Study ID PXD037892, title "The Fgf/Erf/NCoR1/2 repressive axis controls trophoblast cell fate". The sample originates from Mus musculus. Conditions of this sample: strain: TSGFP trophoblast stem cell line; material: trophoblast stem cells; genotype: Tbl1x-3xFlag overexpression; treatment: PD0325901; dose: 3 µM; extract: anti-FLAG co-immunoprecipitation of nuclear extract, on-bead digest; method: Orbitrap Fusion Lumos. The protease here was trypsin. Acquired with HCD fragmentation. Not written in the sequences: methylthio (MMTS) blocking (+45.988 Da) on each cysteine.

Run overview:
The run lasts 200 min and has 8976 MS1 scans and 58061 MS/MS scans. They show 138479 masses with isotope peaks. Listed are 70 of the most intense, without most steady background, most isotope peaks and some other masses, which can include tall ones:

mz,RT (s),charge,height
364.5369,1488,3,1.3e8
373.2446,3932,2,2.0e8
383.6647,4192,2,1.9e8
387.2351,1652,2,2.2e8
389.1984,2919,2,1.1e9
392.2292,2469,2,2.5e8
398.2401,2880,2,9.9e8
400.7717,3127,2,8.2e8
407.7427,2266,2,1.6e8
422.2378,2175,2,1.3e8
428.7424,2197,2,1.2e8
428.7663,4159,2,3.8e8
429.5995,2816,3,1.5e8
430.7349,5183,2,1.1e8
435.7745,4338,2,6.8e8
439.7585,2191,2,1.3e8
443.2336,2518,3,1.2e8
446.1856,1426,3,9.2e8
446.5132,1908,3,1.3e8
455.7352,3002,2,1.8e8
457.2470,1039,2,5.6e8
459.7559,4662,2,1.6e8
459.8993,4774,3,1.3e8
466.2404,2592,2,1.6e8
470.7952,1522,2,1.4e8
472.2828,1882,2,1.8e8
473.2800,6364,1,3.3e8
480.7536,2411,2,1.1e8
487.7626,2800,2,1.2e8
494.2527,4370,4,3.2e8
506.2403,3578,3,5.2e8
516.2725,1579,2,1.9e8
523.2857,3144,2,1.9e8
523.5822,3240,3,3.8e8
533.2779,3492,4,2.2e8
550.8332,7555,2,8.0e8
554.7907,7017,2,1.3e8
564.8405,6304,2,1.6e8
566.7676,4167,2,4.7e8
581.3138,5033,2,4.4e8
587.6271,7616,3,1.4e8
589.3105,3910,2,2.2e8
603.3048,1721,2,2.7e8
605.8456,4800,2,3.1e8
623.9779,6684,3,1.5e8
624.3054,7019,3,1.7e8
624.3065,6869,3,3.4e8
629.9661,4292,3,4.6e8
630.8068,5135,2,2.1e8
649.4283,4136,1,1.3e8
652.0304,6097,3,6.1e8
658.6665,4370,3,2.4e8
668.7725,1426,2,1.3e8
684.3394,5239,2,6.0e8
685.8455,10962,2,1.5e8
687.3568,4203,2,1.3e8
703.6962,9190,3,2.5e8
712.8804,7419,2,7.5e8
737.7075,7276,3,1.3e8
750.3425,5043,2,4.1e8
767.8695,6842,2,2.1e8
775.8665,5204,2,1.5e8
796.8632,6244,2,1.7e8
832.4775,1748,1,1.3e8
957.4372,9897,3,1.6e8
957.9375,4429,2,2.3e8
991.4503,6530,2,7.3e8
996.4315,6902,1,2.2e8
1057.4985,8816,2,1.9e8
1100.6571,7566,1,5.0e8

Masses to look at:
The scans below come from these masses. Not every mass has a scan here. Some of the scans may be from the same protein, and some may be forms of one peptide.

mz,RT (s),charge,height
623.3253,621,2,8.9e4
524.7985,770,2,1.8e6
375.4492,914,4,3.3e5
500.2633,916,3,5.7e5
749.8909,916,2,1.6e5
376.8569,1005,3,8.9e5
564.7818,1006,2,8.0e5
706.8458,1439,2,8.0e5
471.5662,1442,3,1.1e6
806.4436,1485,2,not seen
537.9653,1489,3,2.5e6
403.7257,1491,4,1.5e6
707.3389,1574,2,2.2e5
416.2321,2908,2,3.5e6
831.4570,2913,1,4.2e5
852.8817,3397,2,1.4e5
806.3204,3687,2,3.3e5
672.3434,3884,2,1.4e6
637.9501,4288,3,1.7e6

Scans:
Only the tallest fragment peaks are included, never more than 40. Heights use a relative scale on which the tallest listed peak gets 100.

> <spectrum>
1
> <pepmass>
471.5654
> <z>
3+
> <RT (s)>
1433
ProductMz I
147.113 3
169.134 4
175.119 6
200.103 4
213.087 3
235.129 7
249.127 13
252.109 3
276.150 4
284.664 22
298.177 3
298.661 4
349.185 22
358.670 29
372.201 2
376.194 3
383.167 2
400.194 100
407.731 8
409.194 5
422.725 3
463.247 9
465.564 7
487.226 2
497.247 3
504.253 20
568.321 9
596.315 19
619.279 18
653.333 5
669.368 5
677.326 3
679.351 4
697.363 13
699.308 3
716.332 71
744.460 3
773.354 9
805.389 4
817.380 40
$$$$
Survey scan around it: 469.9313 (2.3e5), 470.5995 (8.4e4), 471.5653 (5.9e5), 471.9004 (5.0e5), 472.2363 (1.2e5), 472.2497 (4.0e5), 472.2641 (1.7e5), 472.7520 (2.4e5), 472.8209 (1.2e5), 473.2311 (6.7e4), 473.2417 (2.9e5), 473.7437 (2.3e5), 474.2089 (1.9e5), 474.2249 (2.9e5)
Peak identities: y(1) = 175.119, y(3) = 376.194, y(4) = 504.253, y(5) = 619.279, y(6) = 716.332, y(6)(2+) = 358.670, y(7) = 817.380, y(7)(2+) = 409.194, b(3) = 400.194, b(4) = 497.247, b(4)(2+) = 249.127, b(5) = 596.315, b(5)(2+) = 298.661, b(6) = 697.363, b(6)(2+) = 349.185, y(4)-17 = 487.226, y(6)-17 = 699.308, b(3)-17 = 383.167, b(6)-18 = 679.351, a(3) = 372.201, a(5) = 568.321, a(6) = 669.368, p-18(3+) = 465.564, int(PD) = 213.087, int(PVT) = 298.177
Peptide matches:
1) RENPVTPDQNSR: 99%
Protein: Proliferation marker protein Ki-67 (Mki67, E9PVX6)

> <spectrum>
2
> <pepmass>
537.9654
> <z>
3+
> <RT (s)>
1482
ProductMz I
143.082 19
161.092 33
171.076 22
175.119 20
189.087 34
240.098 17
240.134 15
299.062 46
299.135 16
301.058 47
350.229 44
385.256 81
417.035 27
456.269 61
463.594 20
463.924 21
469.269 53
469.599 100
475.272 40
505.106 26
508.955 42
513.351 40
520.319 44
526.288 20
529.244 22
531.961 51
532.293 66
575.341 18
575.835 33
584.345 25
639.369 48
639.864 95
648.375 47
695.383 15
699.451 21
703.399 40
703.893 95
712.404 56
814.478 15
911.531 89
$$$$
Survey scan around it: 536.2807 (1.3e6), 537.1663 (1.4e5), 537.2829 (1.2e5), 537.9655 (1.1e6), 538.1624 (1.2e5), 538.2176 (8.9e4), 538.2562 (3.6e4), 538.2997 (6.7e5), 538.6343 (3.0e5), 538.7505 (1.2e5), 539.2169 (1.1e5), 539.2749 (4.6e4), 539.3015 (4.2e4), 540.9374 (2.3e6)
Peak identities: y(1) = 175.119, y(3) = 385.256, y(4) = 513.351, y(6) = 699.451, y(6)(2+) = 350.229, y(7) = 814.478, y(8) = 911.531, y(8)(2+) = 456.269, y(9)(2+) = 520.319, y(10)(2+) = 584.345, y(11)(2+) = 648.375, y(12)(2+) = 712.404, y(12)(3+) = 475.272, y(13)(3+) = 508.955, b(2) = 189.087, y(10)-18(2+) = 575.341, y(10)-17(2+) = 575.835, y(11)-18(2+) = 639.369, y(11)-17(2+) = 639.864, y(12)-18(2+) = 703.399, y(12)-17(2+) = 703.893, b(2)-18 = 171.076, b(3)-18 = 299.135, a(2) = 161.092, p-18(3+) = 531.961, p-17(3+) = 532.293
Peptide matches:
1) STQQQKPDSVKPLR: 99%
Protein: Proliferation marker protein Ki-67 (Mki67, E9PVX6)

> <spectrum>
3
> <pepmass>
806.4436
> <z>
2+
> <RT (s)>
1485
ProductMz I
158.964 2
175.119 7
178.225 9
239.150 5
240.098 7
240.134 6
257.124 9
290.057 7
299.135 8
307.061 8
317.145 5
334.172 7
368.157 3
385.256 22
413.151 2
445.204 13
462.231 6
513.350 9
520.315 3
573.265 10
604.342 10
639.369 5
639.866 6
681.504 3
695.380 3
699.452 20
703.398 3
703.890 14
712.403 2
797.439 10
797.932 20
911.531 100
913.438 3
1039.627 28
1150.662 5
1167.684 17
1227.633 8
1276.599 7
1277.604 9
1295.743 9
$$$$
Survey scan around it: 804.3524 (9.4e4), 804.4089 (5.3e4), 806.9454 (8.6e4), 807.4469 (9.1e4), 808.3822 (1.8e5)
The same neutral mass as scan 2, at another charge and at about the same time. Shared peaks include that scan's y(1), y(3), y(4), y(6), y(8), y(9)(2+) and y(12)(2+).
Peak identities: y(1) = 175.119, y(3) = 385.256, y(4) = 513.350, y(6) = 699.452, y(8) = 911.531, y(9) = 1039.627, y(9)(2+) = 520.315, y(10) = 1167.684, y(11) = 1295.743, y(12)(2+) = 712.403, b(3) = 317.145, b(4) = 445.204, b(5) = 573.265, b(8) = 913.438, b(11) = 1227.633, y(10)-17 = 1150.662, y(11)-18(2+) = 639.369, y(11)-17(2+) = 639.866, y(12)-18(2+) = 703.398, y(12)-17(2+) = 703.890, b(3)-18 = 299.135, p-18(2+) = 797.439, p-17(2+) = 797.932, int(QQ) = 257.124
Peptide matches:
1) STQQQKPDSVKPLR: 99%
Protein: Proliferation marker protein Ki-67 (Mki67, E9PVX6)

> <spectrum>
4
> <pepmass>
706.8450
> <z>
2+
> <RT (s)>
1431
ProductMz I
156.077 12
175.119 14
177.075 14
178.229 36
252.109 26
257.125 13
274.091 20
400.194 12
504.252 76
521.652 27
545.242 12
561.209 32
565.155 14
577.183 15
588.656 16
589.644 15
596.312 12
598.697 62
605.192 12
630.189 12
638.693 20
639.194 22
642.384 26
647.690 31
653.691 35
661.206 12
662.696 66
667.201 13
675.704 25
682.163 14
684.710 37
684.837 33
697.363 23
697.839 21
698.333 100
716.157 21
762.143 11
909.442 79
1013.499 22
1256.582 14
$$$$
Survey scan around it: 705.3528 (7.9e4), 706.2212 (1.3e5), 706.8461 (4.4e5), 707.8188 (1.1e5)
Same neutral mass as scan 1, at another charge and at about the same time. The peaks in common include scan 1's b(3), b(5), b(6), y(1) and y(4).
Peak identities: y(1) = 175.119, y(4) = 504.252, y(9) = 1013.499, y(11) = 1256.582, b(3) = 400.194, b(5) = 596.312, b(6) = 697.363, b(8) = 909.442, p-18(2+) = 697.839, p-17(2+) = 698.333
Peptide matches:
1) RENPVTPDQNSR: 99%
Protein: Proliferation marker protein Ki-67 (Mki67, E9PVX6)

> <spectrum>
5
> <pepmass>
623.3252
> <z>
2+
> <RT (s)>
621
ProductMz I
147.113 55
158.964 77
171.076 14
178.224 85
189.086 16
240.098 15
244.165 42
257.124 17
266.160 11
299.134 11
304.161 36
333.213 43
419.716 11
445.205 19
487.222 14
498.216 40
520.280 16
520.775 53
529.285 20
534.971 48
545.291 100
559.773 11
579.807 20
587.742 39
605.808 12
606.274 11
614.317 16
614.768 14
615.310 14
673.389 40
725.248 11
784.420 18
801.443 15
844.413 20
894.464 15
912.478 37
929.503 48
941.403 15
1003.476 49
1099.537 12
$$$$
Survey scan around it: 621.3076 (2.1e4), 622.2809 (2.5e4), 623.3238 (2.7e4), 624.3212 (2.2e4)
Against scan 3, this peptide measures about 366.24 Da lighter. Shared peaks include that scan's b(4). Moved by the same mass: scan 3's y(4) to 147.113 (y(1) here), y(6) to 333.213 (y(3) here), y(8) to 545.291 (y(5) here), y(9) to 673.389 (y(6) here), y(10) to 801.443 (y(7) here).
Peak identities: y(1) = 147.113, y(3) = 333.213, y(5) = 545.291, y(6) = 673.389, y(7) = 801.443, y(8) = 929.503, y(9)(2+) = 529.285, y(10)(2+) = 579.807, b(2) = 189.086, b(4) = 445.205, b(10) = 1099.537, y(7)-17 = 784.420, y(8)-17 = 912.478, y(9)-18(2+) = 520.280, y(9)-17(2+) = 520.775, b(2)-18 = 171.076, b(3)-18 = 299.134, p-18(2+) = 614.317, int(QQ) = 257.124
Peptide matches:
1) STQQQKPDSVK: 99%
Protein: Proliferation marker protein Ki-67 (Mki67, E9PVX6)

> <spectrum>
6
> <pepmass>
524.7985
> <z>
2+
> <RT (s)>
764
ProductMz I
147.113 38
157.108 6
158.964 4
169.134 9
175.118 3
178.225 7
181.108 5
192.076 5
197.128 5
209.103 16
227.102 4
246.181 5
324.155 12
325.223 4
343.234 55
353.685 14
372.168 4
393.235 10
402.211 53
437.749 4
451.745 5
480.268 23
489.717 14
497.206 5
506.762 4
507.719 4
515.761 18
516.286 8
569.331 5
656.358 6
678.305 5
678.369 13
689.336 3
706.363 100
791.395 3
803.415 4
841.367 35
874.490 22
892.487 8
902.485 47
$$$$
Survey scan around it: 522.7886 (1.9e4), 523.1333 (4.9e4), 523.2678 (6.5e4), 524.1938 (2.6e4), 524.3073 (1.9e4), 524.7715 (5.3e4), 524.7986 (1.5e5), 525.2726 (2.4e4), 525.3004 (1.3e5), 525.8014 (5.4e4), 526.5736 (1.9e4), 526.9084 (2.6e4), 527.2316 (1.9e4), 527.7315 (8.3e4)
Peak identities: y(1) = 147.113, y(2) = 246.181, y(3) = 343.234, y(5) = 569.331, y(6) = 656.358, y(8) = 892.487, b(3) = 393.235, b(4) = 480.268, b(6) = 706.363, b(6)(2+) = 353.685, b(7) = 803.415, b(7)(2+) = 402.211, b(8) = 902.485, b(8)(2+) = 451.745, y(3)-18 = 325.223, b(6)-17 = 689.336, a(6) = 678.369, a(8) = 874.490, p-17(2+) = 516.286, int(PV-28) = 169.134, int(PV) = 197.128, int(PE) = 227.102, int(PEP) = 324.155
Peptide matches:
1) RHVSPEPVK: 99%
Protein: Proliferation marker protein Ki-67 (Mki67, E9PVX6)

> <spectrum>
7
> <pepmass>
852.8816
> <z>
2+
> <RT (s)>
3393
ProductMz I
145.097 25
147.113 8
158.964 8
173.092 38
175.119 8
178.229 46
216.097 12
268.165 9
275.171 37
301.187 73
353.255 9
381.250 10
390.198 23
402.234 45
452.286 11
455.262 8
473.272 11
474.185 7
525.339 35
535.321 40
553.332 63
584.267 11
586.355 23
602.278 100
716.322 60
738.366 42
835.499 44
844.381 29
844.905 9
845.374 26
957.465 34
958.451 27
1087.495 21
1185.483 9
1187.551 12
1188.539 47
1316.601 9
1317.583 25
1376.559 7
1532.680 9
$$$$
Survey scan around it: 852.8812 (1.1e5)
Peak identities: y(1) = 147.113, y(3) = 275.171, y(4) = 390.198, y(6) = 602.278, y(7) = 716.322, y(8) = 845.374, y(9) = 958.451, y(10) = 1087.495, y(11) = 1188.539, y(12) = 1317.583, y(14) = 1532.680, b(2) = 173.092, y(6)-18 = 584.267, a(2) = 145.097, int(SQ) = 216.097
Peptide matches:
1) TASQETELQ[Deamidated]NPDDGAK: 85%
2) other: 15%
Protein: Proliferation marker protein Ki-67 (Mki67, E9PVX6)

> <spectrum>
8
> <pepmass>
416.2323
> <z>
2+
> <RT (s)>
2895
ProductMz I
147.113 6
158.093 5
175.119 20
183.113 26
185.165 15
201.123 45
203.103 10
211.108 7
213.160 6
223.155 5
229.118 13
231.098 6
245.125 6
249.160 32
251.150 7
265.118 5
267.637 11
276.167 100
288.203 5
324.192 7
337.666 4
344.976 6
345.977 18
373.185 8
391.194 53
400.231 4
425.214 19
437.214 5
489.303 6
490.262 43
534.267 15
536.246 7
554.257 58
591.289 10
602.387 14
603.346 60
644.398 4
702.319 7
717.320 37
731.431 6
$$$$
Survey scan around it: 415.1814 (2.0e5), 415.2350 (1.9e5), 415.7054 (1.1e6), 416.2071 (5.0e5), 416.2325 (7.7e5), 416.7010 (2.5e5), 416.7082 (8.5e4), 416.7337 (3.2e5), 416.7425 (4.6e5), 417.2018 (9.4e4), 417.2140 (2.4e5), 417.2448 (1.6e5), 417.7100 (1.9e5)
Peak identities: y(1) = 175.119, y(2) = 276.167, y(3) = 391.194, y(4) = 490.262, y(5) = 603.346, b(2) = 229.118, y(1)-17 = 158.093, y(3)-18 = 373.185, b(2)-18 = 211.108, b(3)-18 = 324.192, a(2) = 201.123, int(VL-28) = 185.165, int(VL) = 213.160
Peptide matches:
1) EVLVDTR: 99%
Protein: Proliferation marker protein Ki-67 (Mki67, E9PVX6)

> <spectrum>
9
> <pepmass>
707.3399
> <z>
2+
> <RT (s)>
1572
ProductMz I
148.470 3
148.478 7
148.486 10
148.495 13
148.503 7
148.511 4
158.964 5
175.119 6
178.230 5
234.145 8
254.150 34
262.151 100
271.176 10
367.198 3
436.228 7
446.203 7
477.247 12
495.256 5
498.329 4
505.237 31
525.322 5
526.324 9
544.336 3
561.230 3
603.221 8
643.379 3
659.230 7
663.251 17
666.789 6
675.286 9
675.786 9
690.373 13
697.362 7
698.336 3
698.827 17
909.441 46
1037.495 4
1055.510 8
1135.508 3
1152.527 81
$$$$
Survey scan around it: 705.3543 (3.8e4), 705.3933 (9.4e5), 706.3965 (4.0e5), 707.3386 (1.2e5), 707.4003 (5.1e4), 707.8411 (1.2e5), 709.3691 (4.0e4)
Against scan 4, the neutral mass is about 0.99 Da heavier. Shared peaks include that scan's b(6), b(8) and y(1). Moved by the same mass: scan 4's y(4) to 505.237.
Peak identities: y(1) = 175.119, y(2) = 262.151, y(4) = 505.237, b(6) = 697.362, b(8) = 909.441, b(9) = 1037.495, b(10) = 1152.527, b(10)-17 = 1135.508, p-18(2+) = 698.336, p-17(2+) = 698.827
Peptide matches:
1) RENPVTPDQN[Deamidated]SR: 70%
2) other: 30%
Protein: Proliferation marker protein Ki-67 (Mki67, E9PVX6), if the peptide is right

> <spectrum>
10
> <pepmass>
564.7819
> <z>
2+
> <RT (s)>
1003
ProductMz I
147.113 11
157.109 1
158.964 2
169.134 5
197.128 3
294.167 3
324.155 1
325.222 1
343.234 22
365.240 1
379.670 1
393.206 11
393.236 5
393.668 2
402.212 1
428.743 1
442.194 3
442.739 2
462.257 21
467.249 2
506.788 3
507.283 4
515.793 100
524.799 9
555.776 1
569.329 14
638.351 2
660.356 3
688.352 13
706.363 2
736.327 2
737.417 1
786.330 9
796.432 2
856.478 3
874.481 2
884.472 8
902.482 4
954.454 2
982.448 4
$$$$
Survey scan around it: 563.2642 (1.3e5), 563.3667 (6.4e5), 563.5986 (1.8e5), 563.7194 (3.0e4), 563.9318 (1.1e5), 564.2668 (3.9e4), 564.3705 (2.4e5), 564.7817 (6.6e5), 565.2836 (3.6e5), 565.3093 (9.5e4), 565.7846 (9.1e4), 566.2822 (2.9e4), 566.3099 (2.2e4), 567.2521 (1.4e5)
Relative to scan 6, this peptide measures about 79.97 Da heavier. Recurring here: that scan's b(3), y(1), y(3) and y(5). Shifted by that mass, divided by the ion's charge: scan 6's b(6) to 786.330, b(6)(2+) to 393.668, b(7)(2+) to 442.194, b(8) to 982.448, y(6) to 736.327.
Peak identities: y(1) = 147.113, y(3) = 343.234, y(5) = 569.329, y(6) = 736.327, b(2) = 294.167, b(3) = 393.236, b(6) = 786.330, b(6)(2+) = 393.668, b(7)(2+) = 442.194, b(8) = 982.448, y(3)-18 = 325.222, y(6)-98 = 638.351, y(7)-98 = 737.417, y(8)-98 = 874.481, b(4)-98 = 462.257, b(6)-98 = 688.352, b(7)-98(2+) = 393.206, b(8)-98 = 884.472, b(8)-98(2+) = 442.739, a(3) = 365.240, a(8) = 954.454, p-98(2+) = 515.793, p-18(2+) = 555.776, int(PV-28) = 169.134, int(PV) = 197.128, int(PEP) = 324.155
Peptide matches:
1) RHVS[Phospho]PEPVK: 99%
Protein: Proliferation marker protein Ki-67 (Mki67, E9PVX6)

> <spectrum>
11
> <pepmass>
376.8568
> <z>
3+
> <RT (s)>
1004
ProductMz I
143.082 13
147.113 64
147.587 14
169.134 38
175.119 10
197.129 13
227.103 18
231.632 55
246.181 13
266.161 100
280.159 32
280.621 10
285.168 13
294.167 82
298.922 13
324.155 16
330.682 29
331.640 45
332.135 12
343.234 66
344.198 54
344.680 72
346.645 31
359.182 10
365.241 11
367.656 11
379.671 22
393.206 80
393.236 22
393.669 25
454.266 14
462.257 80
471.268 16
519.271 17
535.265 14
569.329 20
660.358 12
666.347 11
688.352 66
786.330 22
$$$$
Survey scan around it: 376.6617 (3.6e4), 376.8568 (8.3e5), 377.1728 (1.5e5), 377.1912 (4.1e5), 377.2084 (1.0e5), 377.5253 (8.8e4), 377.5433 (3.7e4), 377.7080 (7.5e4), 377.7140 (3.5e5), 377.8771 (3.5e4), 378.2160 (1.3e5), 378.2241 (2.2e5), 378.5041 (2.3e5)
The same neutral mass as scan 10, in a different charge state and at about the same time. Recurring here: that scan's b(2), b(3), b(6), b(6)(2+), y(1), y(3) and y(5).
Peak identities: y(1) = 147.113, y(2) = 246.181, y(3) = 343.234, y(5) = 569.329, y(5)(2+) = 285.168, b(2) = 294.167, b(2)(2+) = 147.587, b(3) = 393.236, b(4)(2+) = 280.621, b(6) = 786.330, b(6)(2+) = 393.669, y(4)-18 = 454.266, b(4)-98 = 462.257, b(4)-98(2+) = 231.632, b(5)-98(2+) = 280.159, b(6)-98 = 688.352, b(6)-98(2+) = 344.680, b(7)-98(2+) = 393.206, a(3) = 365.241, p-98(3+) = 344.198, int(PV-28) = 169.134, int(PV) = 197.129, int(PE) = 227.103, int(PEP) = 324.155
Peptide matches:
1) RHVS[Phospho]PEPVK: 99%
Protein: Proliferation marker protein Ki-67 (Mki67, E9PVX6)

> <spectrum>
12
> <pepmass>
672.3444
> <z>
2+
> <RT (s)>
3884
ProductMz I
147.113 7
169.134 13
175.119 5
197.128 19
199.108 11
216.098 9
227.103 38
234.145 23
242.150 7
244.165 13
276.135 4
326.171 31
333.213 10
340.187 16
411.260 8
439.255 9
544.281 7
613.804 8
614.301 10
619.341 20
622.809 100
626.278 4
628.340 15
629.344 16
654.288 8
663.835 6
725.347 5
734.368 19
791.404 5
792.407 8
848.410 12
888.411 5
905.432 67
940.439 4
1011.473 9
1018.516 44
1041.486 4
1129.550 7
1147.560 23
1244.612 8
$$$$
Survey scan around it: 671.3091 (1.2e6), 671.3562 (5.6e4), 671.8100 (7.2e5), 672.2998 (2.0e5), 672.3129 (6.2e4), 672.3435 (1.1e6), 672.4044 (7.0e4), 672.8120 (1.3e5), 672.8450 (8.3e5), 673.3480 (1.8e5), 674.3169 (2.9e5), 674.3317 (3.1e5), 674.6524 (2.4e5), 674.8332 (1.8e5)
Peak identities: y(1) = 147.113, y(2) = 234.145, y(3) = 333.213, y(6) = 619.341, y(7) = 734.368, y(8) = 848.410, y(9) = 905.432, y(10) = 1018.516, y(11) = 1147.560, y(12) = 1244.612, y(12)(2+) = 622.809, b(2) = 197.128, b(3) = 326.171, b(4) = 439.255, b(7) = 725.347, b(10) = 1011.473, y(9)-17 = 888.411, y(11)-18 = 1129.550, y(12)-18(2+) = 613.804, y(12)-17(2+) = 614.301, a(2) = 169.134, a(4) = 411.260, p-17(2+) = 663.835, int(PE-28) = 199.108, int(PE) = 227.103, int(PEI) = 340.187, int(PEIGNN[Deamidated]) = 626.278
Peptide matches:
1) VPEIGNN[Deamidated]GTQVSK: 99%
Protein: Proliferation marker protein Ki-67 (Mki67, E9PVX6)

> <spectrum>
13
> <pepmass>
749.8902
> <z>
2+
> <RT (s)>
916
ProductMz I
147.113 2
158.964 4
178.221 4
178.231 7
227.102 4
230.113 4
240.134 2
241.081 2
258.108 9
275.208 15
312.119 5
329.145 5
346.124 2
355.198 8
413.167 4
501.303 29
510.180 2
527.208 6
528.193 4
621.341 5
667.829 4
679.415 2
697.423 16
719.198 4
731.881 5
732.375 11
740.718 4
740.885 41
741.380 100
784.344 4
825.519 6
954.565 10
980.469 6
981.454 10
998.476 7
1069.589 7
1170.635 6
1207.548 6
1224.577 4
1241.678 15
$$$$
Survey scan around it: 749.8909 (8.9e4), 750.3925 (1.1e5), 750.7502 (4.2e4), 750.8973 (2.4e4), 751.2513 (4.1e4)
Peak identities: y(1) = 147.113, y(2) = 275.208, y(4) = 501.303, y(6) = 697.423, y(7) = 825.519, y(8) = 954.565, y(9) = 1069.589, y(10) = 1170.635, y(11) = 1241.678, y(11)(2+) = 621.341, b(2) = 258.108, b(3) = 329.145, b(9) = 998.476, b(11) = 1224.577, y(6)-18 = 679.415, b(2)-17 = 241.081, b(3)-17 = 312.119, b(4)-17 = 413.167, b(5)-18 = 527.208, b(5)-17 = 528.193, b(7)-18 = 784.344, b(9)-18 = 980.469, b(9)-17 = 981.454, b(11)-17 = 1207.548, b(12)-18(2+) = 667.829, a(2) = 230.113, p-18(2+) = 740.885, p-17(2+) = 741.380, int(PE) = 227.102, int(TDE) = 346.124, int(EKP) = 355.198
Peptide matches:
1) QEATDEKPVPEKK: 99%
Protein: Proliferation marker protein Ki-67 (Mki67, E9PVX6)

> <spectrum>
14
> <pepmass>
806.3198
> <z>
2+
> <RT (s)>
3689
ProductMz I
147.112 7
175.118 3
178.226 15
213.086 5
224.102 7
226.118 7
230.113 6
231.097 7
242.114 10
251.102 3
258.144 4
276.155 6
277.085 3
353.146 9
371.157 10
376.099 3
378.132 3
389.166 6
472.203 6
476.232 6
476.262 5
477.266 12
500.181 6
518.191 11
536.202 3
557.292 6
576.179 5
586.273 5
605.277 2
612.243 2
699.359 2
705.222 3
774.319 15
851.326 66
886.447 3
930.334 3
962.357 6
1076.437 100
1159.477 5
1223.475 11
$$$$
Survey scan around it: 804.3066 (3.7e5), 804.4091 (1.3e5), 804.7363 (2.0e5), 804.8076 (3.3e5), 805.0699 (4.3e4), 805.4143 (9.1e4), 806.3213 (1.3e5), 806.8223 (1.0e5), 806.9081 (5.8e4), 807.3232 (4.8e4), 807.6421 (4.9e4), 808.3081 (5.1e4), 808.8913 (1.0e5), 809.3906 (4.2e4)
Peak identities: y(1) = 147.112, y(2) = 276.155, y(4) = 476.232, y(5) = 605.277, y(7) = 851.326, y(9) = 1076.437, y(10) = 1223.475, y(10)(2+) = 612.243, b(4) = 389.166, b(5) = 536.202, y(2)-18 = 258.144, y(8)-17 = 962.357, y(10)-64 = 1159.477, b(3)-18 = 242.114, b(4)-18 = 371.157, b(5)-64 = 472.203, b(5)-18 = 518.191, p-64(2+) = 774.319, int(TE-18) = 213.086, int(PQ) = 226.118, int(TE) = 231.097, int(EM[Oxidation]) = 277.085, int(PCE) = 376.099, int(TEM[Oxidation]) = 378.132, int(PCEAE) = 576.179, int(PCEAEE) = 705.222
Peptide matches:
1) GTTEM[Oxidation]PQPCEAEEK: 99%
Protein: Proliferation marker protein Ki-67 (Mki67, E9PVX6)

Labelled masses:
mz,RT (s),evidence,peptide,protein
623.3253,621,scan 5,STQQQKPDSVK,Mki67
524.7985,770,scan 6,RHVSPEPVK,Mki67
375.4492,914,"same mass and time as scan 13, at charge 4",QEATDEKPVPEKK,Mki67
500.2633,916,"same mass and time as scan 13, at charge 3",QEATDEKPVPEKK,Mki67
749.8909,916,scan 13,QEATDEKPVPEKK,Mki67
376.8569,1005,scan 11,RHVS[Phospho]PEPVK,Mki67
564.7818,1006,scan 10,RHVS[Phospho]PEPVK,Mki67
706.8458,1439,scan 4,RENPVTPDQNSR,Mki67
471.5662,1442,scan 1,RENPVTPDQNSR,Mki67
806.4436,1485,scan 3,STQQQKPDSVKPLR,Mki67
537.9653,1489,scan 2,STQQQKPDSVKPLR,Mki67
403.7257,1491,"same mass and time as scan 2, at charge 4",STQQQKPDSVKPLR,Mki67
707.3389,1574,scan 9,RENPVTPDQN[Deamidated]SR (uncertain),"Mki67, if the peptide is right"
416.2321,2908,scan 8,EVLVDTR,Mki67
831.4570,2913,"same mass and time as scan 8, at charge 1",EVLVDTR,Mki67
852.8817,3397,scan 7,TASQETELQ[Deamidated]NPDDGAK,Mki67
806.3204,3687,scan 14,GTTEM[Oxidation]PQPCEAEEK,Mki67
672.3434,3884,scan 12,VPEIGNN[Deamidated]GTQVSK,Mki67
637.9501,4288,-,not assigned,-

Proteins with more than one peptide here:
- Scans 1, 2, 3, 4, 5, 6, 7, 8, 10, 11, 12, 13 and 14: 9 peptides of Proliferation marker protein Ki-67 (Mki67, E9PVX6). These scans cover residues 2816-2828, 2886-2899, 2914-2920, 2958-2970, 2977-2985, 3016-3027, 3059-3074 and 3093-3106 of its 3177 residues. Scan 9 may belong here too.